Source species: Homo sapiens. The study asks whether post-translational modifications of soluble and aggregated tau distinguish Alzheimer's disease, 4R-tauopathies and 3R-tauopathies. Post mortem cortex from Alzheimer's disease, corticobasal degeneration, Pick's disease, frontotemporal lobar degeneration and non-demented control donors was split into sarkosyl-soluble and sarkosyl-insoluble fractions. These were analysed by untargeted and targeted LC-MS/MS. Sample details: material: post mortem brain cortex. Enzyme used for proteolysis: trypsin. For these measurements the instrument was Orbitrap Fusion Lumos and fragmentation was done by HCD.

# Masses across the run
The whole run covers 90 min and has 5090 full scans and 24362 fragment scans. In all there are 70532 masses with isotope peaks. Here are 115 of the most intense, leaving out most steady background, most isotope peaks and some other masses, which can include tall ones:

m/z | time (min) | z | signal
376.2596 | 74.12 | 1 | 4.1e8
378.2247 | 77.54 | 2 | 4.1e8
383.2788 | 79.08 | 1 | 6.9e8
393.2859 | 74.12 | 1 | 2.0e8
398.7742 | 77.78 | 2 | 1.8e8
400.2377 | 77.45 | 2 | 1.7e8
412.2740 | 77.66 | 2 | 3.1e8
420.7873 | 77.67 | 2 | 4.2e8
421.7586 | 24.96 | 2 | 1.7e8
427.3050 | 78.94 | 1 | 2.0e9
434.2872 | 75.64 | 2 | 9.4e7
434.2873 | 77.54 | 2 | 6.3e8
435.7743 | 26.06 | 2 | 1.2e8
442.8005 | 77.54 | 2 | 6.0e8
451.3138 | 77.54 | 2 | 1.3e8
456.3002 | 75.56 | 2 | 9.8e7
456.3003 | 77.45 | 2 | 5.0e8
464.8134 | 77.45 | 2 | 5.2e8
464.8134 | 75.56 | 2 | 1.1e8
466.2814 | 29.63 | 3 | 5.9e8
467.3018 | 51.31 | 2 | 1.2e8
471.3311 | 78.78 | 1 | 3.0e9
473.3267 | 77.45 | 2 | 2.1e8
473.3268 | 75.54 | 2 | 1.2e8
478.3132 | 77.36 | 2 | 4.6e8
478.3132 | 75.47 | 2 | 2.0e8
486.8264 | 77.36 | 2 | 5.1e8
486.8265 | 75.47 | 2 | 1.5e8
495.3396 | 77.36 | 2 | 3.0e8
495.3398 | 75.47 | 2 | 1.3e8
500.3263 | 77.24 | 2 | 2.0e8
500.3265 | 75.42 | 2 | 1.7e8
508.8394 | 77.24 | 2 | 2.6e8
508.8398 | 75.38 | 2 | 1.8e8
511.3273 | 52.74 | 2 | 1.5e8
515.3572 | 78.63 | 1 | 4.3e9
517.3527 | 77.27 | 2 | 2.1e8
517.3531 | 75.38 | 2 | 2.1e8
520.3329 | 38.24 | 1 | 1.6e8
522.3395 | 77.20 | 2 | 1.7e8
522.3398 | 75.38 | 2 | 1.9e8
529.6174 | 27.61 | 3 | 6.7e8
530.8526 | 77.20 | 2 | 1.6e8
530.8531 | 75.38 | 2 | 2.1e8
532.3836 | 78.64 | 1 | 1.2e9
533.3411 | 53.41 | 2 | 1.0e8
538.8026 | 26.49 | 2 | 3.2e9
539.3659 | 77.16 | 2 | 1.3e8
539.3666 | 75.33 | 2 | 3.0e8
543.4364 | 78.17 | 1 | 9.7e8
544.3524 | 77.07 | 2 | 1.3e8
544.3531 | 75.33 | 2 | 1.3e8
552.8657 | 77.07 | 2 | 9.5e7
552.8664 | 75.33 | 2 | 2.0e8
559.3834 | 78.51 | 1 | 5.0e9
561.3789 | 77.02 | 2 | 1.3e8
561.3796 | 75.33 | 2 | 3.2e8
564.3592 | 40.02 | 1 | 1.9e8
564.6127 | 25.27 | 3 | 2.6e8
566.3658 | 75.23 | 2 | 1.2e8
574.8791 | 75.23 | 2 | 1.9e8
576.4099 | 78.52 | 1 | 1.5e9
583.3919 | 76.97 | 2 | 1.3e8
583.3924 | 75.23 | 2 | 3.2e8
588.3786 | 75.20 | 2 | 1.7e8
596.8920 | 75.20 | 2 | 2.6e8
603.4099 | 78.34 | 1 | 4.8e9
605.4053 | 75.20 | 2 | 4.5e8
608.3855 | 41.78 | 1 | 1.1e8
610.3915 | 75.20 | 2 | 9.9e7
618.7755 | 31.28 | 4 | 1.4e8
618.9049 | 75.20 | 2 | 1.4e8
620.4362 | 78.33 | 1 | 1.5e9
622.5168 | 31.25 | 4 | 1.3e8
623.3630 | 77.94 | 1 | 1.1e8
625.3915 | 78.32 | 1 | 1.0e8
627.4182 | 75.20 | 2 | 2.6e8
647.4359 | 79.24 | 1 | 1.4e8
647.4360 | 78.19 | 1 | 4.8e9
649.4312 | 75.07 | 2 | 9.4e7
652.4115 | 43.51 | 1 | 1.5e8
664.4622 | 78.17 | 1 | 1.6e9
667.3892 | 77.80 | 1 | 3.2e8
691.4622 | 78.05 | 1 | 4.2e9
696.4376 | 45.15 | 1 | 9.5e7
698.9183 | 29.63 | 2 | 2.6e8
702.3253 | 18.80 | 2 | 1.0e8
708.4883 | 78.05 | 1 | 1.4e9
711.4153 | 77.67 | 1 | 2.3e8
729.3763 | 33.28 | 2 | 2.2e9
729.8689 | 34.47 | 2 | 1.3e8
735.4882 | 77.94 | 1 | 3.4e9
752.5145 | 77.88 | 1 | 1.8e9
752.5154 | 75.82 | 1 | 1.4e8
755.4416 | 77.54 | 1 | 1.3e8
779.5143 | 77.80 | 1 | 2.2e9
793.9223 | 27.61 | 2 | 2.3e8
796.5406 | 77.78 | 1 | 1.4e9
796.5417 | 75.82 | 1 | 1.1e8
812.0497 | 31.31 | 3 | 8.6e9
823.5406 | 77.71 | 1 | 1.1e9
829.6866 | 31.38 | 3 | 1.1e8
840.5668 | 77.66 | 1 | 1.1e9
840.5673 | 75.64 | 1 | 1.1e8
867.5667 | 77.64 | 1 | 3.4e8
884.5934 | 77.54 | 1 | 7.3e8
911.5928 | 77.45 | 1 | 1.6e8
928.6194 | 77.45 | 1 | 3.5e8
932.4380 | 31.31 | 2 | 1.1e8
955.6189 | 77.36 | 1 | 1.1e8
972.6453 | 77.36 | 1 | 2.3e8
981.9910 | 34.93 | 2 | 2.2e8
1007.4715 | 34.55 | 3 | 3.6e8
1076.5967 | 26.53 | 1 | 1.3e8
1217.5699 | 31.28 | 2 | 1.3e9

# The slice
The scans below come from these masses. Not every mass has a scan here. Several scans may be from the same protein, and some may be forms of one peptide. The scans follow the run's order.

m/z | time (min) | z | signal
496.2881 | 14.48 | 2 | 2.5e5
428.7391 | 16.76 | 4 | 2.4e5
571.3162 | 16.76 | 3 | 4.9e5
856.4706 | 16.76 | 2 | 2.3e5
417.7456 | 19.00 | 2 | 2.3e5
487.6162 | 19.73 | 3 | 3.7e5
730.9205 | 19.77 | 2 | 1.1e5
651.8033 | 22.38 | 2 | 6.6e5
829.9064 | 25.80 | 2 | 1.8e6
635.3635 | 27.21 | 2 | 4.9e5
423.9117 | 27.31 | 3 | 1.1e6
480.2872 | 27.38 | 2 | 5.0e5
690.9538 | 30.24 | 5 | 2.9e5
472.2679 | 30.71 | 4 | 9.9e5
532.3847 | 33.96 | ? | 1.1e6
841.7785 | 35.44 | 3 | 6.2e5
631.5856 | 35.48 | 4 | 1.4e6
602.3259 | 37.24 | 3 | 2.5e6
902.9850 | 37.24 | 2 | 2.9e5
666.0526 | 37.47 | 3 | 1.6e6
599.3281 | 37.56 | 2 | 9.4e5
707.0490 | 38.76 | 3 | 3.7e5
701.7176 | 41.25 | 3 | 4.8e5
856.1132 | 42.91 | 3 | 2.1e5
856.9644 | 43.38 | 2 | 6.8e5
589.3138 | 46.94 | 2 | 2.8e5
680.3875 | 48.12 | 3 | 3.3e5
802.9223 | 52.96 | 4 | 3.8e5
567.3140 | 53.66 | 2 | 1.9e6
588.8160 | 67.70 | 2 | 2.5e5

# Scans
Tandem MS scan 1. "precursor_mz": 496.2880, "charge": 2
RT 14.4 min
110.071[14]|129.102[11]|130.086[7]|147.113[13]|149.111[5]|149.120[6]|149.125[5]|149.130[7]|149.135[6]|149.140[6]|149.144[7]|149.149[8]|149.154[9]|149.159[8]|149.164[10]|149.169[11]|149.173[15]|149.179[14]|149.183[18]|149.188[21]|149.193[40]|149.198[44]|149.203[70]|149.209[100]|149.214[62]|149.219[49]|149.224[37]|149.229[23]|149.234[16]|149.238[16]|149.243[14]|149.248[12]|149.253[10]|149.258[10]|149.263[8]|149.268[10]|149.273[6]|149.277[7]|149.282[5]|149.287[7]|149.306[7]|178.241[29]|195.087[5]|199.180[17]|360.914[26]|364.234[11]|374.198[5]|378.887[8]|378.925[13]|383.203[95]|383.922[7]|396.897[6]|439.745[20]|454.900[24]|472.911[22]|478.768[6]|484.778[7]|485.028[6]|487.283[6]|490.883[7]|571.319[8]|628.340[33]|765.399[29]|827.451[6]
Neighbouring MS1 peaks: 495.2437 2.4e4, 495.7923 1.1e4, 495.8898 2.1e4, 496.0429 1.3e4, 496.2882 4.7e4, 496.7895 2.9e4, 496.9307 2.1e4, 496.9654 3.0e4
Best candidate: LLHGHSSLK
Estimated probability: 99%
Other possibilities: none in contention
Source protein: Leucine--tRNA ligase, mitochondrial (LARS2, Q15031)
Peak annotations: [(147.113, "y1"), (571.319, "y5"), (628.340, "y6"), (765.399, "y7"), (383.203, "y7^2"), (439.745, "y8^2"), (364.234, "b3"), (129.102, "y1-H2O"), (130.086, "y1-NH3"), (374.198, "y7-H2O^2"), (827.451, "b8-H2O"), (199.180, "a2"), (487.283, "p-H2O^2"), (110.071, "H immonium")]

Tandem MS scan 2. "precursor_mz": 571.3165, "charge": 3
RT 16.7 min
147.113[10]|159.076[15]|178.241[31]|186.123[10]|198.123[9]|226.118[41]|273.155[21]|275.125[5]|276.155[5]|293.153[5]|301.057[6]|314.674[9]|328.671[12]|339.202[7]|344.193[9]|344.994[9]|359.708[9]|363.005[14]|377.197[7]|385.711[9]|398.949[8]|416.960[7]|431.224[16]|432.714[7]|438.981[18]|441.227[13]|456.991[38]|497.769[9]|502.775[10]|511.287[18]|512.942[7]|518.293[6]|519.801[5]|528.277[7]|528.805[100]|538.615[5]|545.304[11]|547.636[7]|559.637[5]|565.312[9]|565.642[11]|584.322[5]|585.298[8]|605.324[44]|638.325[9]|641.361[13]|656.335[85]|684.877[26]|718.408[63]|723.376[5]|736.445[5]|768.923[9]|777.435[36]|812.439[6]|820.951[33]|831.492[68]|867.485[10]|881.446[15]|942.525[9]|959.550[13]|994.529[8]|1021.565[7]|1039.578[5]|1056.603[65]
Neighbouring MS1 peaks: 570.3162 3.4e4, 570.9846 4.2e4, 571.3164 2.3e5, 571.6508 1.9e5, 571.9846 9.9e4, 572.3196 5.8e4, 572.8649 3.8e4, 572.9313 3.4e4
Best candidate: ASGKSPQPQLLSNKEK
Estimated probability: 99%
Other possibilities: none in contention
Source protein: Leucine--tRNA ligase, mitochondrial (LARS2, Q15031)
Peak annotations: [(147.113, "y1"), (276.155, "y2"), (518.293, "y4"), (605.324, "y5"), (718.408, "y6"), (359.708, "y6^2"), (831.492, "y7"), (959.550, "y8"), (1056.603, "y9"), (528.805, "y9^2"), (641.361, "y11^2"), (684.877, "y12^2"), (777.435, "y14^2"), (820.951, "y15^2"), (547.636, "y15^3"), (159.076, "b2"), (344.193, "b4"), (431.224, "b5"), (528.277, "b6"), (656.335, "b7"), (328.671, "b7^2"), (377.197, "b8^2"), (881.446, "b9"), (441.227, "b9^2"), (994.529, "b10"), (497.769, "b10^2"), (942.525, "y8-NH3"), (1039.578, "y9-NH3"), (519.801, "y9-H2O^2"), (584.322, "y10-NH3^2"), (768.923, "y14-NH3^2"), (812.439, "y15-NH3^2"), (638.325, "b7-H2O"), (432.714, "b9-NH3^2"), (545.304, "b11-H2O^2"), (565.312, "p-H2O^3"), (565.642, "p-NH3^3"), (186.123, "internal-GK"), (198.123, "internal-PQ-CO"), (226.118, "internal-PQ"), (273.155, "internal-SGK"), (339.202, "internal-PQL")]

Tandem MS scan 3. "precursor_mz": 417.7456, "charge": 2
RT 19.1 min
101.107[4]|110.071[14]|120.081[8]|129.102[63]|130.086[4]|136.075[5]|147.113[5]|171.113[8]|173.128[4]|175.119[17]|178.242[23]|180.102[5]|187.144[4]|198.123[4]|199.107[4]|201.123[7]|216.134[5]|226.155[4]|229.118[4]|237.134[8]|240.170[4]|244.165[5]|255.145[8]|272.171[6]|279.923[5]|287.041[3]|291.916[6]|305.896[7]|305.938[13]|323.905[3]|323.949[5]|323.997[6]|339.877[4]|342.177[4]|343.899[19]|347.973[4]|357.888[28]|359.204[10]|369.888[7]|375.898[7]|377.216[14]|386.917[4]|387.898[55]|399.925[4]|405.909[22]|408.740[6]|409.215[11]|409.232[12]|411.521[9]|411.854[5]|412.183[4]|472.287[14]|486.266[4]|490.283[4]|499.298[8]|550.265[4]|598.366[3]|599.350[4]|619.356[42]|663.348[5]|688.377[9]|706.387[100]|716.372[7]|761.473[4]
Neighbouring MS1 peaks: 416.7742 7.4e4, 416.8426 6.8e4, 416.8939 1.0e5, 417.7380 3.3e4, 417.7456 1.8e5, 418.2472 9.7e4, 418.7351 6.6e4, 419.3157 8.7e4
Best candidate: KSFLSPR
Estimated probability: 99%
Other possibilities: none in contention
Source protein: Leucine--tRNA ligase, mitochondrial (LARS2, Q15031)
Peak annotations: [(175.119, "y1"), (272.171, "y2"), (359.204, "y3"), (472.287, "y4"), (619.356, "y5"), (706.387, "y6"), (216.134, "b2"), (255.145, "y2-NH3"), (342.177, "y3-NH3"), (688.377, "y6-H2O"), (198.123, "b2-H2O"), (199.107, "b2-NH3"), (101.107, "a1"), (408.740, "p-H2O^2"), (409.232, "p-NH3^2"), (120.081, "F immonium")]

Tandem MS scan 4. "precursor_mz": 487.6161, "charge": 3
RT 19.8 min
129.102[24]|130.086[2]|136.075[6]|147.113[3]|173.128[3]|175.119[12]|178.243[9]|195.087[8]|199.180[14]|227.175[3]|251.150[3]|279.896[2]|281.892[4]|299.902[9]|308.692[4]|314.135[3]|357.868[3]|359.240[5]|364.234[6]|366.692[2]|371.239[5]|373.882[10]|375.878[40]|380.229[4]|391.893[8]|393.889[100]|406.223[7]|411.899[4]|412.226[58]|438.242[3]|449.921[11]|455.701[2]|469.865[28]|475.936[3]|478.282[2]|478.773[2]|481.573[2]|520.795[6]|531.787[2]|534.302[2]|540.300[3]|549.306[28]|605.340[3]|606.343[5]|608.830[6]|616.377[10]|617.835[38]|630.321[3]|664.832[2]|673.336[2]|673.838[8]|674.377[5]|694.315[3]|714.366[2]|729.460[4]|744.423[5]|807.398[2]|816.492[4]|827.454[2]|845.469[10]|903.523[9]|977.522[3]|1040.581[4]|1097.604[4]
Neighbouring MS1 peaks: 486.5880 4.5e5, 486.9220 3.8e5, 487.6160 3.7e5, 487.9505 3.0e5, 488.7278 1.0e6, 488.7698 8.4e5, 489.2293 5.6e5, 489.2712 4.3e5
Against scan 1, this peptide measures about 469.27 Da heavier. Recurring here: scan 1's b3. Moved by the same mass, divided by the ion's charge: that scan's y1 to 616.377 (y5 here), y5 to 1040.581 (y9 here), y6 to 1097.604 (y10 here), y7^2 to 617.835 (y11^2 here), y8^2 to 674.377 (y12^2 here).
Best candidate: LLHGHSSLKEALR
Estimated probability: 99%
Other possibilities: none in contention
Source protein: Leucine--tRNA ligase, mitochondrial (LARS2, Q15031)
Peak annotations: [(175.119, "y1"), (359.240, "y3"), (616.377, "y5"), (308.692, "y5^2"), (729.460, "y6"), (816.492, "y7"), (903.523, "y8"), (1040.581, "y9"), (520.795, "y9^2"), (1097.604, "y10"), (549.306, "y10^2"), (617.835, "y11^2"), (412.226, "y11^3"), (674.377, "y12^2"), (449.921, "y12^3"), (227.175, "b2"), (364.234, "b3"), (366.692, "b7^2"), (845.469, "b8"), (608.830, "y11-H2O^2"), (540.300, "b5-H2O"), (714.366, "b7-H2O"), (827.454, "b8-H2O"), (478.773, "b9-NH3^2"), (199.180, "a2")]

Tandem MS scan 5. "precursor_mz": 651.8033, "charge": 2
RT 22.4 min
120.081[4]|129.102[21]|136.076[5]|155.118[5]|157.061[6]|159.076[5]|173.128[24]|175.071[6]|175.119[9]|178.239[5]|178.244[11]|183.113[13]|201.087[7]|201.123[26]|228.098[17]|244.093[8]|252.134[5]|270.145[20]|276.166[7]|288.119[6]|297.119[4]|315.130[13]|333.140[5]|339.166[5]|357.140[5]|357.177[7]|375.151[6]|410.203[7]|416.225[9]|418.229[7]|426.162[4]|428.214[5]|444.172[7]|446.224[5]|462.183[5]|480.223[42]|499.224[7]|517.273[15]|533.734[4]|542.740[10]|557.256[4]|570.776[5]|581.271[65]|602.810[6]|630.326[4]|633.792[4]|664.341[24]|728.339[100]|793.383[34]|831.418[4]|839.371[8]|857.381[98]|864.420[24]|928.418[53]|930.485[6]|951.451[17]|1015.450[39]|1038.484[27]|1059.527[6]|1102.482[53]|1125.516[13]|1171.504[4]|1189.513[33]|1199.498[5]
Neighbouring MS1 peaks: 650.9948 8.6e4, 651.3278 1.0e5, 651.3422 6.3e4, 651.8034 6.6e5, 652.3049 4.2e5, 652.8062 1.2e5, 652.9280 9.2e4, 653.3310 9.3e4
Best candidate: LSSSAEFTGM(ox)TR
Estimated probability: 99%
Other possibilities: none in contention
Source protein: Leucine--tRNA ligase, mitochondrial (LARS2, Q15031)
Peak annotations: [(175.119, "y1"), (276.166, "y2"), (480.223, "y4"), (581.271, "y5"), (728.339, "y6"), (857.381, "y7"), (928.418, "y8"), (1015.450, "y9"), (1102.482, "y10"), (1189.513, "y11"), (201.123, "b2"), (446.224, "b5"), (416.225, "y4-CH4SO"), (517.273, "y5-CH4SO"), (664.341, "y6-CH4SO"), (793.383, "y7-CH4SO"), (839.371, "y7-H2O"), (864.420, "y8-CH4SO"), (951.451, "y9-CH4SO"), (499.224, "y9-H2O^2"), (1038.484, "y10-CH4SO"), (542.740, "y10-H2O^2"), (1125.516, "y11-CH4SO"), (1171.504, "y11-H2O"), (183.113, "b2-H2O"), (270.145, "b3-H2O"), (357.177, "b4-H2O"), (428.214, "b5-H2O"), (557.256, "b6-H2O"), (173.128, "a2"), (418.229, "a5"), (157.061, "internal-SS-H2O"), (159.076, "internal-SA"), (175.071, "internal-SS"), (201.087, "internal-AE"), (288.119, "internal-SAE"), (333.140, "internal-SSSA"), (375.151, "internal-SSAE"), (120.081, "F immonium")]

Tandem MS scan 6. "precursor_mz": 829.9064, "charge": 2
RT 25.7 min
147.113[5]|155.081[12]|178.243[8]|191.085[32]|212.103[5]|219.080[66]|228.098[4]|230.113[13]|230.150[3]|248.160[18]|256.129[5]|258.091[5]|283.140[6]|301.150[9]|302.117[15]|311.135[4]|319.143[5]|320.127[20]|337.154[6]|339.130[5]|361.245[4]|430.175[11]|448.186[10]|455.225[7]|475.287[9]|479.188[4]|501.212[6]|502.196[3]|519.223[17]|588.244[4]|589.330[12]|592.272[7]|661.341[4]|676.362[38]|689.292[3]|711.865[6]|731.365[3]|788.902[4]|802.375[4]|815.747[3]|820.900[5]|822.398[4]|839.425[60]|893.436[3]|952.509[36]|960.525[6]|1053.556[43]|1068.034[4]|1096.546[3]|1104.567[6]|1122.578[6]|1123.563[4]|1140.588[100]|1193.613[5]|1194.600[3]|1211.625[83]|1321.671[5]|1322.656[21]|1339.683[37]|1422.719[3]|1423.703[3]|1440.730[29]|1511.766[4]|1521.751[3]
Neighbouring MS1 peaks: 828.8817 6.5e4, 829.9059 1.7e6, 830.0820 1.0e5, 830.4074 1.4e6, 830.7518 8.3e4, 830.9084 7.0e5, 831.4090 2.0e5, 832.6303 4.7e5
Best candidate: M(ox)ATQASTLYSNNITK
Estimated probability: 99%
Other possibilities: none in contention
Source protein: NAD(P) transhydrogenase, mitochondrial (NNT, Q13423)
Peak annotations: [(147.113, "y1"), (248.160, "y2"), (361.245, "y3"), (475.287, "y4"), (589.330, "y5"), (676.362, "y6"), (839.425, "y7"), (952.509, "y8"), (1053.556, "y9"), (1140.588, "y10"), (1211.625, "y11"), (1339.683, "y12"), (1440.730, "y13"), (1511.766, "y14"), (219.080, "b2"), (320.127, "b3"), (448.186, "b4"), (519.223, "b5"), (230.150, "y2-H2O"), (822.398, "y7-NH3"), (1122.578, "y10-H2O"), (1123.563, "y10-NH3"), (1193.613, "y11-H2O"), (1194.600, "y11-NH3"), (1321.671, "y12-H2O"), (1322.656, "y12-NH3"), (661.341, "y12-H2O^2"), (1422.719, "y13-H2O"), (1423.703, "y13-NH3"), (711.865, "y13-H2O^2"), (155.081, "b2-CH4SO"), (256.129, "b3-CH4SO"), (302.117, "b3-H2O"), (430.175, "b4-H2O"), (455.225, "b5-CH4SO"), (501.212, "b5-H2O"), (502.196, "b5-NH3"), (588.244, "b6-H2O"), (689.292, "b7-H2O"), (802.375, "b8-H2O"), (191.085, "a2"), (820.900, "p-H2O^2"), (212.103, "internal-TQ-H2O"), (230.113, "internal-TQ"), (283.140, "internal-ATQ-H2O"), (301.150, "internal-ATQ"), (479.188, "internal-YSNN")]

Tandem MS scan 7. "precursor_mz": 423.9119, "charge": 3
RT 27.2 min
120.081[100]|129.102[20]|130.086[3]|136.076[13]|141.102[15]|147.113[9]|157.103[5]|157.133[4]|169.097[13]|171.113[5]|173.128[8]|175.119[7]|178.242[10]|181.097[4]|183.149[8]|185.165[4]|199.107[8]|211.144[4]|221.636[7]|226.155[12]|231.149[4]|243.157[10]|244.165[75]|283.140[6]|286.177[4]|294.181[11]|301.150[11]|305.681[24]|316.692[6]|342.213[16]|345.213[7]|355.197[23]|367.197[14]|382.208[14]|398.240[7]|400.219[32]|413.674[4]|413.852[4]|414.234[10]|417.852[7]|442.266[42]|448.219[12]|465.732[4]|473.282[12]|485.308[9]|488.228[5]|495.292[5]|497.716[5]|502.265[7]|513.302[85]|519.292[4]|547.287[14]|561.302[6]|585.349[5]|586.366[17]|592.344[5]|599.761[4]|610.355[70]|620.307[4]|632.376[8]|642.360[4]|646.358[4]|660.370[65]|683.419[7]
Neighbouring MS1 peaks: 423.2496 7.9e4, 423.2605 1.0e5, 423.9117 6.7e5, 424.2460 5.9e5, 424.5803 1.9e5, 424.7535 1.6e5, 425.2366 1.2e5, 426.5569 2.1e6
Best candidate: DGKVIFPAPTPK
Estimated probability: 99%
Other possibilities: none in contention
Source protein: NAD(P) transhydrogenase, mitochondrial (NNT, Q13423)
Peak annotations: [(147.113, "y1"), (244.165, "y2"), (345.213, "y3"), (442.266, "y4"), (221.636, "y4^2"), (610.355, "y6"), (305.681, "y6^2"), (301.150, "b3"), (400.219, "b4"), (513.302, "b5"), (660.370, "b6"), (129.102, "y1-H2O"), (130.086, "y1-NH3"), (226.155, "y2-H2O"), (592.344, "y6-H2O"), (283.140, "b3-H2O"), (382.208, "b4-H2O"), (495.292, "b5-H2O"), (642.360, "b6-H2O"), (485.308, "a5"), (632.376, "a6"), (141.102, "internal-PA-CO"), (169.097, "internal-PA"), (171.113, "internal-PT-CO"), (181.097, "internal-PT-H2O"), (199.107, "internal-PT"), (367.197, "internal-PAPT"), (120.081, "F immonium")]

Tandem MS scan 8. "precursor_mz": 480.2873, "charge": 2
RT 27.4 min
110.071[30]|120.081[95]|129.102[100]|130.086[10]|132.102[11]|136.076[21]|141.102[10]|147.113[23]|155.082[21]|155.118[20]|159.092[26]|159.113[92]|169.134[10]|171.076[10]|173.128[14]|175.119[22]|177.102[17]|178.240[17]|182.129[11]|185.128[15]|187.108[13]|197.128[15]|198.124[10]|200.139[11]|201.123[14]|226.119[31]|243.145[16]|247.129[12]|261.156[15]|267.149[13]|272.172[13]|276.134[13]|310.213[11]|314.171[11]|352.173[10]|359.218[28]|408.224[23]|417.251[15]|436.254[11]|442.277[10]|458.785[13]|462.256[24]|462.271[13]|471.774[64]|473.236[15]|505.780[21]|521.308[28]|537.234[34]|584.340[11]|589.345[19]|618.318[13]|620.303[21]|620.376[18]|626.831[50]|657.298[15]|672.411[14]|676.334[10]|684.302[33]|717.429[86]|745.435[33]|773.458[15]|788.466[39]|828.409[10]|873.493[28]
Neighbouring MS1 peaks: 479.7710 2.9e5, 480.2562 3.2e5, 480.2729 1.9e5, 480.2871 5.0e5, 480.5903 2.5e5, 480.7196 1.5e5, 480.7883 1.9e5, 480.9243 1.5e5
Best candidate: (carb)-KAPVLFNK
Estimated probability: 65%
Other possibilities: K(carb)APVLFNK [20%]
Source protein: NAD(P) transhydrogenase, mitochondrial (NNT, Q13423)
Peak annotations for the leading candidate: [(147.113, "y1"), (261.156, "y2"), (408.224, "y3"), (521.308, "y4"), (620.376, "y5"), (717.429, "y6"), (359.218, "y6^2"), (788.466, "y7"), (243.145, "b2"), (129.102, "y1-H2O"), (130.086, "y1-NH3"), (226.119, "b2-NH3"), (471.774, "p-NH3^2"), (310.213, "internal-PVL"), (120.081, "F immonium")]

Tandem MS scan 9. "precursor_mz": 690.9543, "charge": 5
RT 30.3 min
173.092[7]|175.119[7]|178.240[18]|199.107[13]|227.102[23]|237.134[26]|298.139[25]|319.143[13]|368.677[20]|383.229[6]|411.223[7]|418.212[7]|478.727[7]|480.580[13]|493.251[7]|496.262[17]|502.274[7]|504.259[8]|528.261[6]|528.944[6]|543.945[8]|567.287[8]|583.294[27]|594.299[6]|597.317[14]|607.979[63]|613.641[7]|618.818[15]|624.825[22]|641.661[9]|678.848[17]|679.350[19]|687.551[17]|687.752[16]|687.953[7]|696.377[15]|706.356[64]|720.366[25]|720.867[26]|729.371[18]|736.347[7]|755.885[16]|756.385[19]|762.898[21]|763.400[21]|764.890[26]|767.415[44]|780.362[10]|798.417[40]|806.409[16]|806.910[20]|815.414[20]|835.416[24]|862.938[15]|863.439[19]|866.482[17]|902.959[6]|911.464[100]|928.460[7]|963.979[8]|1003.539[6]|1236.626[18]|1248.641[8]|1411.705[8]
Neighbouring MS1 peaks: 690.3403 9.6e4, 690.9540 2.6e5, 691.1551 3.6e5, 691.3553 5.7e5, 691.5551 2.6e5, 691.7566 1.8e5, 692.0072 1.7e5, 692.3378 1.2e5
Best candidate: VHGQATGEKLTAYTATPEAIYGTSHVAISPSHR
Estimated probability: 99%
Other possibilities: none in contention
Source protein: Leucine--tRNA ligase, mitochondrial (LARS2, Q15031)
Peak annotations: [(175.119, "y1"), (496.262, "y4"), (583.294, "y5"), (696.377, "y6"), (767.415, "y7"), (866.482, "y8"), (1003.539, "y9"), (502.274, "y9^2"), (1248.641, "y12"), (624.825, "y12^2"), (1411.705, "y13"), (706.356, "y13^2"), (762.898, "y14^2"), (798.417, "y15^2"), (862.938, "y16^2"), (911.464, "y17^2"), (607.979, "y17^3"), (641.661, "y18^3"), (237.134, "b2"), (493.251, "b5"), (594.299, "b6"), (780.362, "b8"), (597.317, "b12^2"), (678.848, "b13^2"), (729.371, "b14^2"), (764.890, "b15^2"), (815.414, "b16^2"), (543.945, "b16^3"), (928.460, "b18^2"), (963.979, "b19^2"), (679.350, "y6-NH3"), (902.959, "y17-NH3^2"), (720.366, "b14-H2O^2"), (755.885, "b15-H2O^2"), (806.409, "b16-H2O^2"), (687.551, "p-NH3^5"), (863.439, "p^4"), (173.092, "internal-AT"), (199.107, "internal-TP"), (227.102, "internal-PE"), (298.139, "internal-PEA"), (411.223, "internal-PEAI"), (687.752, "p-NH3^5 M+1"), (687.953, "p-NH3^5 M+2"), (720.867, "b14-H2O^2 M+1"), (756.385, "b15-H2O^2 M+1"), (763.400, "y14^2 M+1"), (806.910, "b16-H2O^2 M+1")]

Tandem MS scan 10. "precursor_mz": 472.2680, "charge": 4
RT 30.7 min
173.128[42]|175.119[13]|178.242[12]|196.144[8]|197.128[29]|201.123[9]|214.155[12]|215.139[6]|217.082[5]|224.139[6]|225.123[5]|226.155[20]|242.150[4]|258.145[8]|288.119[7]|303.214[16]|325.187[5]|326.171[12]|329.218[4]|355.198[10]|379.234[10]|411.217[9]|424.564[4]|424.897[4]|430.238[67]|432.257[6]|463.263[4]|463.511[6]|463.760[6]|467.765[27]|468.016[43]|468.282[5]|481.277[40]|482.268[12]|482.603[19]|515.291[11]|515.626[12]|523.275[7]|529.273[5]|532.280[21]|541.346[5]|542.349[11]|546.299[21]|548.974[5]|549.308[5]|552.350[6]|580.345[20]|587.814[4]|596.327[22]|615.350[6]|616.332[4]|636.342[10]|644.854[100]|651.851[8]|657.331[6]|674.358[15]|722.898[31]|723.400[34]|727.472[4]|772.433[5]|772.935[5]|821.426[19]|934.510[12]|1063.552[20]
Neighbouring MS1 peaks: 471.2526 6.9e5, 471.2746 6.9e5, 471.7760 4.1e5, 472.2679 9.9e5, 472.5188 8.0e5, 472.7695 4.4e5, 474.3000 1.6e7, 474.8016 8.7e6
Best candidate: QLTVGVPKEIFQNEKR
Estimated probability: 99%
Other possibilities: none in contention
Source protein: NAD(P) transhydrogenase, mitochondrial (NNT, Q13423)
Peak annotations: [(175.119, "y1"), (303.214, "y2"), (432.257, "y3"), (546.299, "y4"), (674.358, "y5"), (821.426, "y6"), (411.217, "y6^2"), (934.510, "y7"), (1063.552, "y8"), (532.280, "y8^2"), (596.327, "y9^2"), (644.854, "y10^2"), (430.238, "y10^3"), (463.263, "y11^3"), (722.898, "y12^2"), (482.268, "y12^3"), (772.433, "y13^2"), (515.291, "y13^3"), (548.974, "y14^3"), (242.150, "b2"), (529.273, "y4-NH3"), (657.331, "y5-NH3"), (523.275, "y8-H2O^2"), (587.814, "y9-NH3^2"), (636.342, "y10-NH3^2"), (224.139, "b2-H2O"), (225.123, "b2-NH3"), (325.187, "b3-H2O"), (326.171, "b3-NH3"), (481.277, "b5-H2O"), (580.345, "b6-H2O"), (214.155, "a2"), (468.016, "p-NH3^4"), (173.128, "internal-TV-CO"), (197.128, "internal-VP"), (201.123, "internal-TV"), (215.139, "internal-LT"), (226.155, "internal-PK"), (258.145, "internal-KE"), (355.198, "internal-PKE"), (468.282, "internal-PKEI"), (615.350, "internal-PKEIF"), (482.603, "y12^3 M+1"), (515.626, "y13^3 M+1"), (549.308, "y14^3 M+1"), (723.400, "y12^2 M+1"), (772.935, "y13^2 M+1")]

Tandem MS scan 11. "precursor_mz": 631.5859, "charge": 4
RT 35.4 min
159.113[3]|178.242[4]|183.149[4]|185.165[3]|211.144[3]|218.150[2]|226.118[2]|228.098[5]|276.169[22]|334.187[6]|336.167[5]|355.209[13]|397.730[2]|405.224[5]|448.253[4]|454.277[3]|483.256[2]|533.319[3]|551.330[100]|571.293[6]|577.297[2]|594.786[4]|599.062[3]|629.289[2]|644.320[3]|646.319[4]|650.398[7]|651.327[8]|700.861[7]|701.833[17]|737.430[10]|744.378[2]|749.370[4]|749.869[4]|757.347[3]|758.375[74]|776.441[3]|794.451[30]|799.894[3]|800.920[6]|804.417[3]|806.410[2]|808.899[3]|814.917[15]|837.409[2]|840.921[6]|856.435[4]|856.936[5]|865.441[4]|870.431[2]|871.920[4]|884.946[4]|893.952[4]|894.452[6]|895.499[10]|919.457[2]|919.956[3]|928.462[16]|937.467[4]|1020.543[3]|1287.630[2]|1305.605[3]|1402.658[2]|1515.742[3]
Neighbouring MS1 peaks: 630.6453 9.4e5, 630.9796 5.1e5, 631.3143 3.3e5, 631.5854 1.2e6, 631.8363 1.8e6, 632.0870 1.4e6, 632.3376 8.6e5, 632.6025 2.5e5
Best candidate: LPSGQYLQREEVDLTGSVPVHAK
Estimated probability: 98%
Other possibilities: none in contention
Source protein: Leucine--tRNA ligase, mitochondrial (LARS2, Q15031)
Peak annotations: [(218.150, "y2"), (355.209, "y3"), (454.277, "y4"), (551.330, "y5"), (276.169, "y5^2"), (650.398, "y6"), (737.430, "y7"), (794.451, "y8"), (397.730, "y8^2"), (895.499, "y9"), (448.253, "y9^2"), (211.144, "b2"), (483.256, "b5"), (646.319, "b6"), (651.327, "b11^2"), (700.861, "b12^2"), (1515.742, "b13"), (758.375, "b13^2"), (814.917, "b14^2"), (865.441, "b15^2"), (893.952, "b16^2"), (937.467, "b17^2"), (776.441, "y8-H2O"), (629.289, "b6-NH3"), (870.431, "b8-NH3"), (749.370, "b13-H2O^2"), (749.869, "b13-NH3^2"), (806.410, "b14-NH3^2"), (856.435, "b15-H2O^2"), (884.946, "b16-H2O^2"), (928.462, "b17-H2O^2"), (183.149, "a2"), (334.187, "internal-PVH"), (405.224, "internal-PVHA"), (856.936, "b15-H2O^2 M+1"), (894.452, "b16^2 M+1")]

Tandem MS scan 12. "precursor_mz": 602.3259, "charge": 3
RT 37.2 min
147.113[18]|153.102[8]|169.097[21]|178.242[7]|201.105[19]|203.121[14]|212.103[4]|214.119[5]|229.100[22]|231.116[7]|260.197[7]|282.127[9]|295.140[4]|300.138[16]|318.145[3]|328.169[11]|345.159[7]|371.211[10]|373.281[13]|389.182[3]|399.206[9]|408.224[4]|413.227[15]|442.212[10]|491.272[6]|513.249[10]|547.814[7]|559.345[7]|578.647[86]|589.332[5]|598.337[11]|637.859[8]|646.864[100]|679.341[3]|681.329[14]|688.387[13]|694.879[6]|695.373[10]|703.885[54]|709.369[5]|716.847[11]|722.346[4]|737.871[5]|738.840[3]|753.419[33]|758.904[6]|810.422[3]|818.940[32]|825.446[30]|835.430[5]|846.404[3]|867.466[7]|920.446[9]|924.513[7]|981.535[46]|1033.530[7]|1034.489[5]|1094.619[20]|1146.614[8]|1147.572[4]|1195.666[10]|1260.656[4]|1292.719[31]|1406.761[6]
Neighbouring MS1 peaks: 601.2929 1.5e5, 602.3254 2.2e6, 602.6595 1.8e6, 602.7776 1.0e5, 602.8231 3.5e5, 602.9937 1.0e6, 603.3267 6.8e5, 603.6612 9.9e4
Best candidate: APMVNPTLGVHEADLLK
Estimated probability: 99%
Other possibilities: none in contention
Source protein: NAD(P) transhydrogenase, mitochondrial (NNT, Q13423)
Peak annotations: [(147.113, "y1"), (260.197, "y2"), (373.281, "y3"), (559.345, "y5"), (688.387, "y6"), (825.446, "y7"), (413.227, "y7^2"), (924.513, "y8"), (981.535, "y9"), (491.272, "y9^2"), (1094.619, "y10"), (547.814, "y10^2"), (1195.666, "y11"), (598.337, "y11^2"), (1292.719, "y12"), (646.864, "y12^2"), (1406.761, "y13"), (703.885, "y13^2"), (753.419, "y14^2"), (818.940, "y15^2"), (867.466, "y16^2"), (578.647, "y16^3"), (169.097, "b2"), (300.138, "b3"), (399.206, "b4"), (513.249, "b5"), (716.847, "b14^2"), (589.332, "y11-H2O^2"), (637.859, "y12-H2O^2"), (694.879, "y13-H2O^2"), (695.373, "y13-NH3^2"), (810.422, "y15-NH3^2"), (282.127, "b3-H2O"), (371.211, "a4"), (201.105, "internal-PM-CO"), (203.121, "internal-MV-CO"), (212.103, "internal-NP"), (214.119, "internal-VN"), (229.100, "internal-PM"), (231.116, "internal-MV"), (328.169, "internal-PMV"), (345.159, "internal-MVN"), (442.212, "internal-PMVN")]

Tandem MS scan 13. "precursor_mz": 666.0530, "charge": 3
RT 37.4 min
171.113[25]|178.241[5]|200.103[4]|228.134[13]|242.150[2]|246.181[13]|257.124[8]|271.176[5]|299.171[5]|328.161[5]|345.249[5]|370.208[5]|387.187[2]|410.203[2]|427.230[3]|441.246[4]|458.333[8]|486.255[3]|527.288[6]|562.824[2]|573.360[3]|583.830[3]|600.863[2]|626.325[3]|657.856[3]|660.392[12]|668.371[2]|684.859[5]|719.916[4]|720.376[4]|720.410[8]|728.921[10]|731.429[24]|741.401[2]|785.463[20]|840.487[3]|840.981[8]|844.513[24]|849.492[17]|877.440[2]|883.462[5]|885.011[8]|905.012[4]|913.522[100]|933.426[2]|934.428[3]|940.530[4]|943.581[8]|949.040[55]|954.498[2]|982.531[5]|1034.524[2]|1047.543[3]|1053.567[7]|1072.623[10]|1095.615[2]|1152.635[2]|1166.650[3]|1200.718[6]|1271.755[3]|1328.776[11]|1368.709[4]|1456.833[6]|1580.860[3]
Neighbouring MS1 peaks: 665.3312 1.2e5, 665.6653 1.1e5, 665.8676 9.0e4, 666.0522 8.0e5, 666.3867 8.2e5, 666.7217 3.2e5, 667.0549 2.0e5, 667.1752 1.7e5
Best candidate: VAGAQIQGAKEVLASDLVVK
Estimated probability: 99%
Other possibilities: none in contention
Source protein: NAD(P) transhydrogenase, mitochondrial (NNT, Q13423)
Peak annotations: [(246.181, "y2"), (345.249, "y3"), (458.333, "y4"), (573.360, "y5"), (660.392, "y6"), (731.429, "y7"), (844.513, "y8"), (943.581, "y9"), (1072.623, "y10"), (1200.718, "y11"), (600.863, "y11^2"), (1271.755, "y12"), (1328.776, "y13"), (1456.833, "y14"), (728.921, "y14^2"), (785.463, "y15^2"), (849.492, "y16^2"), (885.011, "y17^2"), (913.522, "y18^2"), (949.040, "y19^2"), (171.113, "b2"), (228.134, "b3"), (299.171, "b4"), (427.230, "b5"), (668.371, "b7"), (1053.567, "b11"), (527.288, "b11^2"), (1152.635, "b12"), (719.916, "y14-H2O^2"), (720.410, "y14-NH3^2"), (840.487, "y16-H2O^2"), (840.981, "y16-NH3^2"), (905.012, "y18-NH3^2"), (940.530, "y19-NH3^2"), (410.203, "b5-NH3"), (271.176, "a4"), (200.103, "internal-AQ"), (242.150, "internal-QI"), (257.124, "internal-GAQ"), (328.161, "internal-AGAQ"), (370.208, "internal-QIQ"), (387.187, "internal-LASD"), (441.246, "internal-AQIQ")]

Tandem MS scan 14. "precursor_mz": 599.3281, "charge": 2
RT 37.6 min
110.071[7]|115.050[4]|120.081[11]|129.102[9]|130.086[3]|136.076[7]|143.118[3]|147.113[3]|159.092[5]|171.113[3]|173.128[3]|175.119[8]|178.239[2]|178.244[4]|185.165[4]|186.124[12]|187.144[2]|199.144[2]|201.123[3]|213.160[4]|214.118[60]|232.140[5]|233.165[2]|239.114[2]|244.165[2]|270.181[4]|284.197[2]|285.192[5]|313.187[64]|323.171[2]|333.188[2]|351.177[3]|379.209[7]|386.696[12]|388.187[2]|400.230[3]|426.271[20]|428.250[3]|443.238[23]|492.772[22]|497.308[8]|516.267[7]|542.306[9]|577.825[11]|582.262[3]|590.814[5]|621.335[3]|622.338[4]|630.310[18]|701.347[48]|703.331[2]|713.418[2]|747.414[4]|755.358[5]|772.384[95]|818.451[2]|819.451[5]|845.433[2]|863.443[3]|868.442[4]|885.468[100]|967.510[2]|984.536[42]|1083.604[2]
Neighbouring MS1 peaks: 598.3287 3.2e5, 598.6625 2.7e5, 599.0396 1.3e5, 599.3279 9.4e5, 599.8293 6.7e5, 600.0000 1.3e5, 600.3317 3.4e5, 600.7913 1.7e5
Best candidate: (carb)-AVVLAANHFGR
Estimated probability: 85%
Other possibilities: none of these [15%]
Source protein: NAD(P) transhydrogenase, mitochondrial (NNT, Q13423)
Peak annotations: [(175.119, "y1"), (232.140, "y2"), (379.209, "y3"), (516.267, "y4"), (630.310, "y5"), (701.347, "y6"), (351.177, "y6^2"), (772.384, "y7"), (386.696, "y7^2"), (885.468, "y8"), (443.238, "y8^2"), (984.536, "y9"), (492.772, "y9^2"), (1083.604, "y10"), (542.306, "y10^2"), (115.050, "b1"), (214.118, "b2"), (313.187, "b3"), (426.271, "b4"), (497.308, "b5"), (819.451, "b8"), (755.358, "y7-NH3"), (868.442, "y8-NH3"), (967.510, "y9-NH3"), (186.124, "a2"), (285.192, "a3"), (590.814, "p-NH3^2"), (185.165, "internal-VL-CO"), (199.144, "internal-VV"), (213.160, "internal-VL"), (284.197, "internal-VLA"), (110.071, "H immonium"), (120.081, "F immonium")]

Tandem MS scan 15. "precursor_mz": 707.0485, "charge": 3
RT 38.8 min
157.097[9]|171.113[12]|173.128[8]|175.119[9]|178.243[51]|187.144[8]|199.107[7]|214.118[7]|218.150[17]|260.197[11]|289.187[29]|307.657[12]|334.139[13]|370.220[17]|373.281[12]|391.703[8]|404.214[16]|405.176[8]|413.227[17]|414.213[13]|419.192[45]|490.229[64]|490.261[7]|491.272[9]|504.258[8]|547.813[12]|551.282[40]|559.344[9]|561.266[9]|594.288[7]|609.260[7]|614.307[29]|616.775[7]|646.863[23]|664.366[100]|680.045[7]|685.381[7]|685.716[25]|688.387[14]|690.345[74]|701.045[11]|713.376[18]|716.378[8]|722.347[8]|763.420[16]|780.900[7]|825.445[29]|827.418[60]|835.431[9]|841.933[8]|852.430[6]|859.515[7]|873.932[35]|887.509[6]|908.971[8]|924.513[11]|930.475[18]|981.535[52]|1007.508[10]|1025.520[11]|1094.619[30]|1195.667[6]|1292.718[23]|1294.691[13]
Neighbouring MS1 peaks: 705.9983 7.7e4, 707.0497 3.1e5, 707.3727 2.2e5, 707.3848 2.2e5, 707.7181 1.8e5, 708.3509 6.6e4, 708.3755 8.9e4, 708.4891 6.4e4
Relative to scan 12, the neutral mass is about 314.17 Da heavier. Shared peaks include that scan's y8, y9, y9^2, y10, y10^2, y11, y12 and y12^2. Shifted by that mass, divided by the ion's charge: scan 12's b3 to 614.307 (b5 here), b4 to 713.376 (b6 here), b5 to 827.418 (b7 here), b14^2 to 873.932 (b16^2 here).
Best candidate: (carb)-VRAPM(ox)VNPTLGVHEADLLK
Estimated probability: 70%
Other possibilities: (carb)-VRAP(ox)MVNPTLGVHEADLLK [15%]; none of these [15%]
Source protein: NAD(P) transhydrogenase, mitochondrial (NNT, Q13423)
Peak annotations for the leading candidate: [(260.197, "y2"), (373.281, "y3"), (187.144, "y3^2"), (559.344, "y5"), (688.387, "y6"), (825.445, "y7"), (413.227, "y7^2"), (924.513, "y8"), (981.535, "y9"), (491.272, "y9^2"), (1094.619, "y10"), (547.813, "y10^2"), (1195.667, "y11"), (1292.718, "y12"), (646.863, "y12^2"), (370.220, "b3"), (614.307, "b5"), (307.657, "b5^2"), (713.376, "b6"), (827.418, "b7"), (414.213, "b7^2"), (1025.520, "b9"), (1294.691, "b12"), (716.378, "b13^2"), (780.900, "b14^2"), (873.932, "b16^2"), (930.475, "b17^2"), (763.420, "b7-CH4SO"), (1007.508, "b9-H2O"), (504.258, "b9-H2O^2"), (685.381, "a6"), (685.716, "p-CH4SO^3"), (701.045, "p-H2O^3"), (157.097, "internal-GV"), (171.113, "internal-LG"), (199.107, "internal-PT"), (214.118, "internal-VN")]

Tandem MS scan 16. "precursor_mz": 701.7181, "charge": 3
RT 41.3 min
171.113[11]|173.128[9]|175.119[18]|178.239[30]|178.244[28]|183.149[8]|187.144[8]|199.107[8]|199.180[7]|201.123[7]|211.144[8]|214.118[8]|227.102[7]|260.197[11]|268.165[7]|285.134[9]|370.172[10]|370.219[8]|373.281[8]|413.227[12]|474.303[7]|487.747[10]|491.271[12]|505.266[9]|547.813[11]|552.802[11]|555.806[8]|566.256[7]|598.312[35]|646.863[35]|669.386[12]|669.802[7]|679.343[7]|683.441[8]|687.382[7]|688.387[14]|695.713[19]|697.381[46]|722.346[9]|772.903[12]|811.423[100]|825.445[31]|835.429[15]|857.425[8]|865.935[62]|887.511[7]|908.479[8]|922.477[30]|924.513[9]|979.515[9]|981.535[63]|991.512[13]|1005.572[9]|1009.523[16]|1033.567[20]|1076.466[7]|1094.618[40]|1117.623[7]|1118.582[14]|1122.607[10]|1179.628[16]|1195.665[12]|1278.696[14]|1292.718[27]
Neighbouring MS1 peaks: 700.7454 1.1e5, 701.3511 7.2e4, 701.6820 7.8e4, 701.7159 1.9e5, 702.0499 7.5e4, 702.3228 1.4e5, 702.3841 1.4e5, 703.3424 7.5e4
Compared with scan 12, the neutral mass is about 298.18 Da heavier. The peaks in common include that scan's y8, y9, y9^2, y10, y10^2, y11, y12 and y12^2. Shifted by that mass, divided by the ion's charge: that scan's b3 to 598.312 (b5 here), b4 to 697.381 (b6 here), b5 to 811.423 (b7 here), b14^2 to 865.935 (b16^2 here).
Best candidate: (carb)-VRAPMVNPTLGVHEADLLK
Estimated probability: 75%
Other possibilities: none of these [25%]
Source protein: NAD(P) transhydrogenase, mitochondrial (NNT, Q13423), if the peptide is right
Peak annotations: [(260.197, "y2"), (373.281, "y3"), (187.144, "y3^2"), (688.387, "y6"), (825.445, "y7"), (413.227, "y7^2"), (924.513, "y8"), (981.535, "y9"), (491.271, "y9^2"), (1094.618, "y10"), (547.813, "y10^2"), (1195.665, "y11"), (1292.718, "y12"), (646.863, "y12^2"), (370.219, "b3"), (598.312, "b5"), (697.381, "b6"), (811.423, "b7"), (908.479, "b8"), (1009.523, "b9"), (505.266, "b9^2"), (1122.607, "b10"), (1179.628, "b11"), (1278.696, "b12"), (772.903, "b14^2"), (865.935, "b16^2"), (922.477, "b17^2"), (991.512, "b9-H2O"), (552.802, "b10-H2O^2"), (857.425, "b16-NH3^2"), (669.386, "a6"), (695.713, "p-H2O^3"), (171.113, "internal-LG"), (199.107, "internal-PT"), (214.118, "internal-VN")]

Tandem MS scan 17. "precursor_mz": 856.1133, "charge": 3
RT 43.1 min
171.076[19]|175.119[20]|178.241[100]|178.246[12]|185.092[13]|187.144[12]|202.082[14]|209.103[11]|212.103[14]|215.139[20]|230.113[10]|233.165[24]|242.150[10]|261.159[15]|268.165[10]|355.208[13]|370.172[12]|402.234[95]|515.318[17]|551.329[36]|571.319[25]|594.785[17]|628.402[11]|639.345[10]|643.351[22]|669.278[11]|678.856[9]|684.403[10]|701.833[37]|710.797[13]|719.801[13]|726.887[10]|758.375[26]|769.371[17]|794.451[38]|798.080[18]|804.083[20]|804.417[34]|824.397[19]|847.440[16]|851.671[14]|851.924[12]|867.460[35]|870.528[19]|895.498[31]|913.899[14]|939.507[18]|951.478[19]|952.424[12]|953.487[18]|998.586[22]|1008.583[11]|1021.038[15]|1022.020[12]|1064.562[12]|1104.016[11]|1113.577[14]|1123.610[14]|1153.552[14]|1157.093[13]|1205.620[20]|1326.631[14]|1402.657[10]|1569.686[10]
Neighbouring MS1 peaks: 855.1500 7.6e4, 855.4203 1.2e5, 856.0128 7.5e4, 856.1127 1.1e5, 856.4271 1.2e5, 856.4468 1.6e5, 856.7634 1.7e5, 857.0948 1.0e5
Relative to scan 11, this peptide measures about 43.00 Da heavier. The peaks in common include that scan's y3, y5, y8 and y9.
Best candidate: (carb)-LPSGQYLQREEVDLTGSVPVHAK
Estimated probability: 85%
Other possibilities: none of these [15%]
Source protein: Leucine--tRNA ligase, mitochondrial (LARS2, Q15031)
Peak annotations: [(355.208, "y3"), (551.329, "y5"), (794.451, "y8"), (895.498, "y9"), (1008.583, "y10"), (1123.610, "y11"), (939.507, "y17^2"), (1021.038, "y18^2"), (1113.577, "y20^2"), (1157.093, "y21^2"), (1205.620, "y22^2"), (804.083, "y22^3"), (1326.631, "b11-H2O"), (804.417, "y22^3 M+1")]

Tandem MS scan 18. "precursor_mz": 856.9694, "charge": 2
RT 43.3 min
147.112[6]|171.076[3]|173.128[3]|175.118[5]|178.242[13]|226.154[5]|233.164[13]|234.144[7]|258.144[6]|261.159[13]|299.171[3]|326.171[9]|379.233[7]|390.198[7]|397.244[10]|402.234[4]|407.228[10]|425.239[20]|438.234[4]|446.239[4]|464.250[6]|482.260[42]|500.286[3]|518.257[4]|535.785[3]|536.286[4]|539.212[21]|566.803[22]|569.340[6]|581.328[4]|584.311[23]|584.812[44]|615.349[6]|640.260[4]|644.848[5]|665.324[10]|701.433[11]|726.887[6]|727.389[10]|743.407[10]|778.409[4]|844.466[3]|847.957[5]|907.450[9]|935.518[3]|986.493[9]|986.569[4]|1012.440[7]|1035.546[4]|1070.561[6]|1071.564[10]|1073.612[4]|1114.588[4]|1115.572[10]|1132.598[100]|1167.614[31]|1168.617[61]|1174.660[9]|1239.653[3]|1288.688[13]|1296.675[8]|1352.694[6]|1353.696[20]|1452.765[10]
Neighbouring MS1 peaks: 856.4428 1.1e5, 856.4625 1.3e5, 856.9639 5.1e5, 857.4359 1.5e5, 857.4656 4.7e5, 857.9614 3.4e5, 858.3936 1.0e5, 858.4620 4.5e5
Best candidate: (pyro)-QLTVGVPKEIFQNEK
Estimated probability: 90%
Other possibilities: none in contention
Source protein: NAD(P) transhydrogenase, mitochondrial (NNT, Q13423)
Peak annotations: [(147.112, "y1"), (390.198, "y3"), (518.257, "y4"), (665.324, "y5"), (778.409, "y6"), (907.450, "y7"), (1035.546, "y8"), (1132.598, "y9"), (566.803, "y9^2"), (1288.688, "y11"), (644.848, "y11^2"), (326.171, "b3"), (425.239, "b4"), (482.260, "b5"), (581.328, "b6"), (935.518, "b9"), (258.144, "y2-H2O"), (1114.588, "y9-H2O"), (1115.572, "y9-NH3"), (407.228, "b4-H2O"), (464.250, "b5-H2O"), (397.244, "a4"), (847.957, "p-H2O^2"), (226.154, "internal-PK"), (615.349, "internal-PKEIF"), (743.407, "internal-PKEIFQ")]
Looks chimeric with: LFVGGAPPEFQPSPLR/2 at m/z 856.46, with y1 175.118, b2 261.159, y5 569.340, y7 844.466, y9 1070.561, y10 1167.614, y13 1352.694

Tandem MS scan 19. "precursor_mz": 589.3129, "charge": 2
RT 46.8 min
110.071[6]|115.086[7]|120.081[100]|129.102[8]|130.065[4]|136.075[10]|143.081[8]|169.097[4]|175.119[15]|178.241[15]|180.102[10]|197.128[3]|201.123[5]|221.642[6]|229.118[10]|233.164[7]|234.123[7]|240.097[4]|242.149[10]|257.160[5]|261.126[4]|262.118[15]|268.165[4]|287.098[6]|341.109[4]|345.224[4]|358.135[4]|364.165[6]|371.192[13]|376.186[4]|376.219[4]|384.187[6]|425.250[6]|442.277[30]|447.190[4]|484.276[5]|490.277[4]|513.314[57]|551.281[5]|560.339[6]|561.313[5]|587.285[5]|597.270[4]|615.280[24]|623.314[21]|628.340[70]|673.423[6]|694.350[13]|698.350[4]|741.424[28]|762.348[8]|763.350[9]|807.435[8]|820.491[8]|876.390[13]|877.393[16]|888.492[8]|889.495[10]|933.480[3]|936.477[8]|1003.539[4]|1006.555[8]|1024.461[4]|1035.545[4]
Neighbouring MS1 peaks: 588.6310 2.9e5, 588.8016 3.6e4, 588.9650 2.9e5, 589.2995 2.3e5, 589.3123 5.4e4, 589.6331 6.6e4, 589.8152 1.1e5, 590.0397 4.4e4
Best candidate: (carb)-QDAFLALTQK
Estimated probability: 75%
Other possibilities: none of these [25%]
Source protein: Leucine--tRNA ligase, mitochondrial (LARS2, Q15031), if the peptide is right
Peak annotations: [(376.219, "y3"), (560.339, "y5"), (673.423, "y6"), (820.491, "y7"), (1006.555, "y9"), (287.098, "b2"), (358.135, "b3"), (129.102, "y1-H2O"), (257.160, "y2-H2O"), (341.109, "b3-NH3"), (120.081, "F immonium")]

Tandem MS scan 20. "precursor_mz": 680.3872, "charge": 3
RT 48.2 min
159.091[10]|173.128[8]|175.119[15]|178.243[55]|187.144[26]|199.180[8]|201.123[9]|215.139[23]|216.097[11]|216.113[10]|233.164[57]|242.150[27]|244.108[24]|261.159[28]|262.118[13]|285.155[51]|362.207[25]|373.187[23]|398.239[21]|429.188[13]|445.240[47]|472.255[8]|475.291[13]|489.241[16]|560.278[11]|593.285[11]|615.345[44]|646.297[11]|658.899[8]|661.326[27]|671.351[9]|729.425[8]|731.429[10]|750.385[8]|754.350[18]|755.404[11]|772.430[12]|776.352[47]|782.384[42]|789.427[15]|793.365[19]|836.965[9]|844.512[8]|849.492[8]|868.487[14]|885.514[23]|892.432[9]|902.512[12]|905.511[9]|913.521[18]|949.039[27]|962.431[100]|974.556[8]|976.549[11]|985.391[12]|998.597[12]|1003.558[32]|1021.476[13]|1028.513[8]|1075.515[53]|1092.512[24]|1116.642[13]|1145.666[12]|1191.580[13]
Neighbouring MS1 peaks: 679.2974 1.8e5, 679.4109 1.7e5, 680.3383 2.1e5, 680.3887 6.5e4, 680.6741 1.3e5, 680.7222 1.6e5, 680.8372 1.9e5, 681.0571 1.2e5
Best candidate: (carb)-VAGAQIQGAKEVLASDLVVK
Estimated probability: 40%
Other possibilities: none of these [60%]
Source protein: NAD(P) transhydrogenase, mitochondrial (NNT, Q13423), if the peptide is right
Peak annotations: [(173.128, "y3^2"), (731.429, "y7"), (844.512, "y8"), (849.492, "y16^2"), (913.521, "y18^2"), (949.039, "y19^2"), (750.385, "b8-H2O")]

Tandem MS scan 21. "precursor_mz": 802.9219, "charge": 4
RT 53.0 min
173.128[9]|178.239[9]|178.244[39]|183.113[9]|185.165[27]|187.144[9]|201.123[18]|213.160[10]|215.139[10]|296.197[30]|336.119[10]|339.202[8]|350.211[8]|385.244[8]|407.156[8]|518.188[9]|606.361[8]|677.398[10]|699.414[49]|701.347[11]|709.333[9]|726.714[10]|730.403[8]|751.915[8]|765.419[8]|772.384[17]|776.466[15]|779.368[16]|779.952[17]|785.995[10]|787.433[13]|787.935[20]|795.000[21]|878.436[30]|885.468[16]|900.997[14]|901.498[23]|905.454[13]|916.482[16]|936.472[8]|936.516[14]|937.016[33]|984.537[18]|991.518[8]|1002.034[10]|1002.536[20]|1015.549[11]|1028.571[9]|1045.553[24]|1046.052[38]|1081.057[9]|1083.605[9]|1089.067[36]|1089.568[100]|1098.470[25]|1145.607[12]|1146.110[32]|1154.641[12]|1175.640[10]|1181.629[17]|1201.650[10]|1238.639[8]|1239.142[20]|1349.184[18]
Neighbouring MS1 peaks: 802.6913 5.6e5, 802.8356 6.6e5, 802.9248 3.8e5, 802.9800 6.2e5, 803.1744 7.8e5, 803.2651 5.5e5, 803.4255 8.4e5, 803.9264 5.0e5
Against scan 14, the neutral mass is about 2011.02 Da heavier. The peaks in common include that scan's y6, y7, y8, y9 and y10.
Best candidate: VTIAQGYDALSSMANIAGYKAVVLAANHFGR
Estimated probability: 99%
Other possibilities: none in contention
Source protein: NAD(P) transhydrogenase, mitochondrial (NNT, Q13423)
Peak annotations: [(701.347, "y6"), (772.384, "y7"), (885.468, "y8"), (984.537, "y9"), (1083.605, "y10"), (1154.641, "y11"), (751.915, "y14^2"), (787.433, "y15^2"), (900.997, "y17^2"), (936.516, "y18^2"), (1002.034, "y19^2"), (1045.553, "y20^2"), (1089.067, "y21^2"), (1145.607, "y22^2"), (1238.639, "y24^2"), (201.123, "b2"), (385.244, "b4"), (183.113, "b2-H2O"), (296.197, "b3-H2O"), (173.128, "a2"), (336.119, "internal-GYD"), (407.156, "internal-GYDA"), (787.935, "y15^2 M+1"), (901.498, "y17^2 M+1"), (1002.536, "y19^2 M+1"), (1046.052, "y20^2 M+1"), (1239.142, "y24^2 M+1")]

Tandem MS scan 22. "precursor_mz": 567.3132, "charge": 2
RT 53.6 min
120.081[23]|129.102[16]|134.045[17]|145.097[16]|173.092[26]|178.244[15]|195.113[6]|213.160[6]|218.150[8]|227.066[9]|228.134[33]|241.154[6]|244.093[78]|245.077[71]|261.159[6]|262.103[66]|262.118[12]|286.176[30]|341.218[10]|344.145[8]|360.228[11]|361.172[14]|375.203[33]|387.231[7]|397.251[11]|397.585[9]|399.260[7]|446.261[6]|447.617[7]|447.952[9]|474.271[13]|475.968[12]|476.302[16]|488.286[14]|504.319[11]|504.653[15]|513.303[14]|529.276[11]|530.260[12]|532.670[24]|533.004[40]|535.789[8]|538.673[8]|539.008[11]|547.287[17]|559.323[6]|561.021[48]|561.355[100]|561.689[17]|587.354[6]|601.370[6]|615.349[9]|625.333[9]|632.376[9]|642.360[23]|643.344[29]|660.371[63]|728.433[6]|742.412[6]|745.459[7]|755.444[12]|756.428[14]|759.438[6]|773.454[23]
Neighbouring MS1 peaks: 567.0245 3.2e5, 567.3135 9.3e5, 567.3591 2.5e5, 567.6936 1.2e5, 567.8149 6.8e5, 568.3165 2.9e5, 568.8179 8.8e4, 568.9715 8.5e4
Best candidate: TALINFLVQD
Estimated probability: 99%
Other possibilities: none in contention
Source protein: Leucine--tRNA ligase, mitochondrial (LARS2, Q15031)
Peak annotations: [(134.045, "y1"), (262.103, "y2"), (361.172, "y3"), (173.092, "b2"), (286.176, "b3"), (399.260, "b4"), (513.303, "b5"), (660.371, "b6"), (773.454, "b7"), (244.093, "y2-H2O"), (245.077, "y2-NH3"), (344.145, "y3-NH3"), (642.360, "b6-H2O"), (643.344, "b6-NH3"), (755.444, "b7-H2O"), (756.428, "b7-NH3"), (145.097, "a2"), (632.376, "a6"), (745.459, "a7"), (213.160, "internal-LV"), (228.134, "internal-IN"), (261.159, "internal-FL"), (262.118, "internal-NF"), (341.218, "internal-LIN"), (360.228, "internal-FLV"), (375.203, "internal-INF"), (474.271, "internal-NFLV"), (488.286, "internal-LINF"), (120.081, "F immonium")]

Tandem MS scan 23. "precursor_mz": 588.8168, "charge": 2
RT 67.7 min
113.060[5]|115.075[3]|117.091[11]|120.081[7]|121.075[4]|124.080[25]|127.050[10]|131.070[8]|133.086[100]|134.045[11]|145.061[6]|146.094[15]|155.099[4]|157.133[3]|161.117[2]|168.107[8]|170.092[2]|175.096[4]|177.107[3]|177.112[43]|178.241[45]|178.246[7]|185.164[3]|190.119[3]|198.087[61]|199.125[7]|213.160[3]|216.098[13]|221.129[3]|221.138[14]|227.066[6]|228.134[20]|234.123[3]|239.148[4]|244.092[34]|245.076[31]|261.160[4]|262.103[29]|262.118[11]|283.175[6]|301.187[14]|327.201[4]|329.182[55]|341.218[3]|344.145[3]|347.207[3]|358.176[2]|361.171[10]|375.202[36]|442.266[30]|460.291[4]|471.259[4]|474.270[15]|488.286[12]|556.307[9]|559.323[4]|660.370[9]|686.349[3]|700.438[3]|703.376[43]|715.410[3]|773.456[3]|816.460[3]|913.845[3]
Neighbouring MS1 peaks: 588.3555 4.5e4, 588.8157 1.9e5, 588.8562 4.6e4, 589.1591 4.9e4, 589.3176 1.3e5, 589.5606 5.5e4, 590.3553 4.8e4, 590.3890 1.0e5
Against scan 22, this peptide measures about 43.01 Da heavier. Shared peaks include scan 22's y1, y2 and y3. Moved by the same mass: scan 22's b2 to 216.098, b3 to 329.182, b4 to 442.266, b5 to 556.307, b6 to 703.376.
Best candidate: (carb)-TALINFLVQD
Estimated probability: 90%
Other possibilities: none in contention
Source protein: Leucine--tRNA ligase, mitochondrial (LARS2, Q15031)
Peak annotations: [(134.045, "y1"), (262.103, "y2"), (361.171, "y3"), (145.061, "b1"), (216.098, "b2"), (329.182, "b3"), (442.266, "b4"), (556.307, "b5"), (703.376, "b6"), (816.460, "b7"), (244.092, "y2-H2O"), (245.076, "y2-NH3"), (344.145, "y3-NH3"), (198.087, "b2-H2O"), (686.349, "b6-NH3"), (301.187, "a3"), (185.164, "internal-LV-CO"), (213.160, "internal-LV"), (228.134, "internal-IN"), (234.123, "internal-NF-CO"), (261.160, "internal-FL"), (262.118, "internal-NF"), (341.218, "internal-LIN"), (375.202, "internal-INF"), (474.270, "internal-NFLV"), (488.286, "internal-LINF"), (120.081, "F immonium")]

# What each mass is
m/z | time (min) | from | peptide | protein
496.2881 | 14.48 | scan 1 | LLHGHSSLK | LARS2
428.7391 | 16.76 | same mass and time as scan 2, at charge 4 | ASGKSPQPQLLSNKEK | LARS2
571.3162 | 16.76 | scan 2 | ASGKSPQPQLLSNKEK | LARS2
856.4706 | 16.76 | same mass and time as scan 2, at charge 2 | ASGKSPQPQLLSNKEK | LARS2
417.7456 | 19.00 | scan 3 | KSFLSPR | LARS2
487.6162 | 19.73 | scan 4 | LLHGHSSLKEALR | LARS2
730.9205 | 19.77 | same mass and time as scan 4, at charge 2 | LLHGHSSLKEALR | LARS2
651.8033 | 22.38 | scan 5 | LSSSAEFTGM(ox)TR | LARS2
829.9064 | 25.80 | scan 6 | M(ox)ATQASTLYSNNITK | NNT
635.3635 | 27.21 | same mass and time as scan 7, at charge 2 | DGKVIFPAPTPK | NNT
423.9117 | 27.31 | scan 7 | DGKVIFPAPTPK | NNT
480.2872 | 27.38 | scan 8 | (carb)-KAPVLFNK (site uncertain) | NNT
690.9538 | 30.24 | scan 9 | VHGQATGEKLTAYTATPEAIYGTSHVAISPSHR | LARS2
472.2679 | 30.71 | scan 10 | QLTVGVPKEIFQNEKR | NNT
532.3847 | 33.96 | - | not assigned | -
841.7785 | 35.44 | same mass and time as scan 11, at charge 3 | LPSGQYLQREEVDLTGSVPVHAK | LARS2
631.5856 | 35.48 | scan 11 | LPSGQYLQREEVDLTGSVPVHAK | LARS2
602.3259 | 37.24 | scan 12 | APMVNPTLGVHEADLLK | NNT
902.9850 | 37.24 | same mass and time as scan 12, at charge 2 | APMVNPTLGVHEADLLK | NNT
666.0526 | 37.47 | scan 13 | VAGAQIQGAKEVLASDLVVK | NNT
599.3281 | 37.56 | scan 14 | (carb)-AVVLAANHFGR | NNT
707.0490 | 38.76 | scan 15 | (carb)-VRAPM(ox)VNPTLGVHEADLLK (site uncertain) | NNT
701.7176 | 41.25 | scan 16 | (carb)-VRAPMVNPTLGVHEADLLK (uncertain) | NNT, if the peptide is right
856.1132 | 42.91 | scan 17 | (carb)-LPSGQYLQREEVDLTGSVPVHAK | LARS2
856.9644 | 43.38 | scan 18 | (pyro)-QLTVGVPKEIFQNEK | NNT
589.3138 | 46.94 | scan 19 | (carb)-QDAFLALTQK (uncertain) | LARS2, if the peptide is right
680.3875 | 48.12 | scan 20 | (carb)-VAGAQIQGAKEVLASDLVVK (only a guess) | NNT, if the peptide is right
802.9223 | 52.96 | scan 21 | VTIAQGYDALSSMANIAGYKAVVLAANHFGR | NNT
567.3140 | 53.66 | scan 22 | TALINFLVQD | LARS2
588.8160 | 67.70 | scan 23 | (carb)-TALINFLVQD | LARS2

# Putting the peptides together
- Scans 1, 2, 3, 4, 5, 9, 11, 17, 22 and 23: 8 peptides of Leucine--tRNA ligase, mitochondrial (LARS2, Q15031). These scans cover residues 287-332, 408-419, 606-628, 707-722 and 887-903 of its 903 residues. Scan 19 may belong here too.
- Scans 6, 7, 8, 10, 12, 13, 14, 15, 18 and 21: 10 peptides of NAD(P) transhydrogenase, mitochondrial (NNT, Q13423). These scans cover residues 56-71, 108-146, 183-213, 324-331, 380-394 and 431-442 of its 1086 residues. Scans 16 and 20 may belong here too.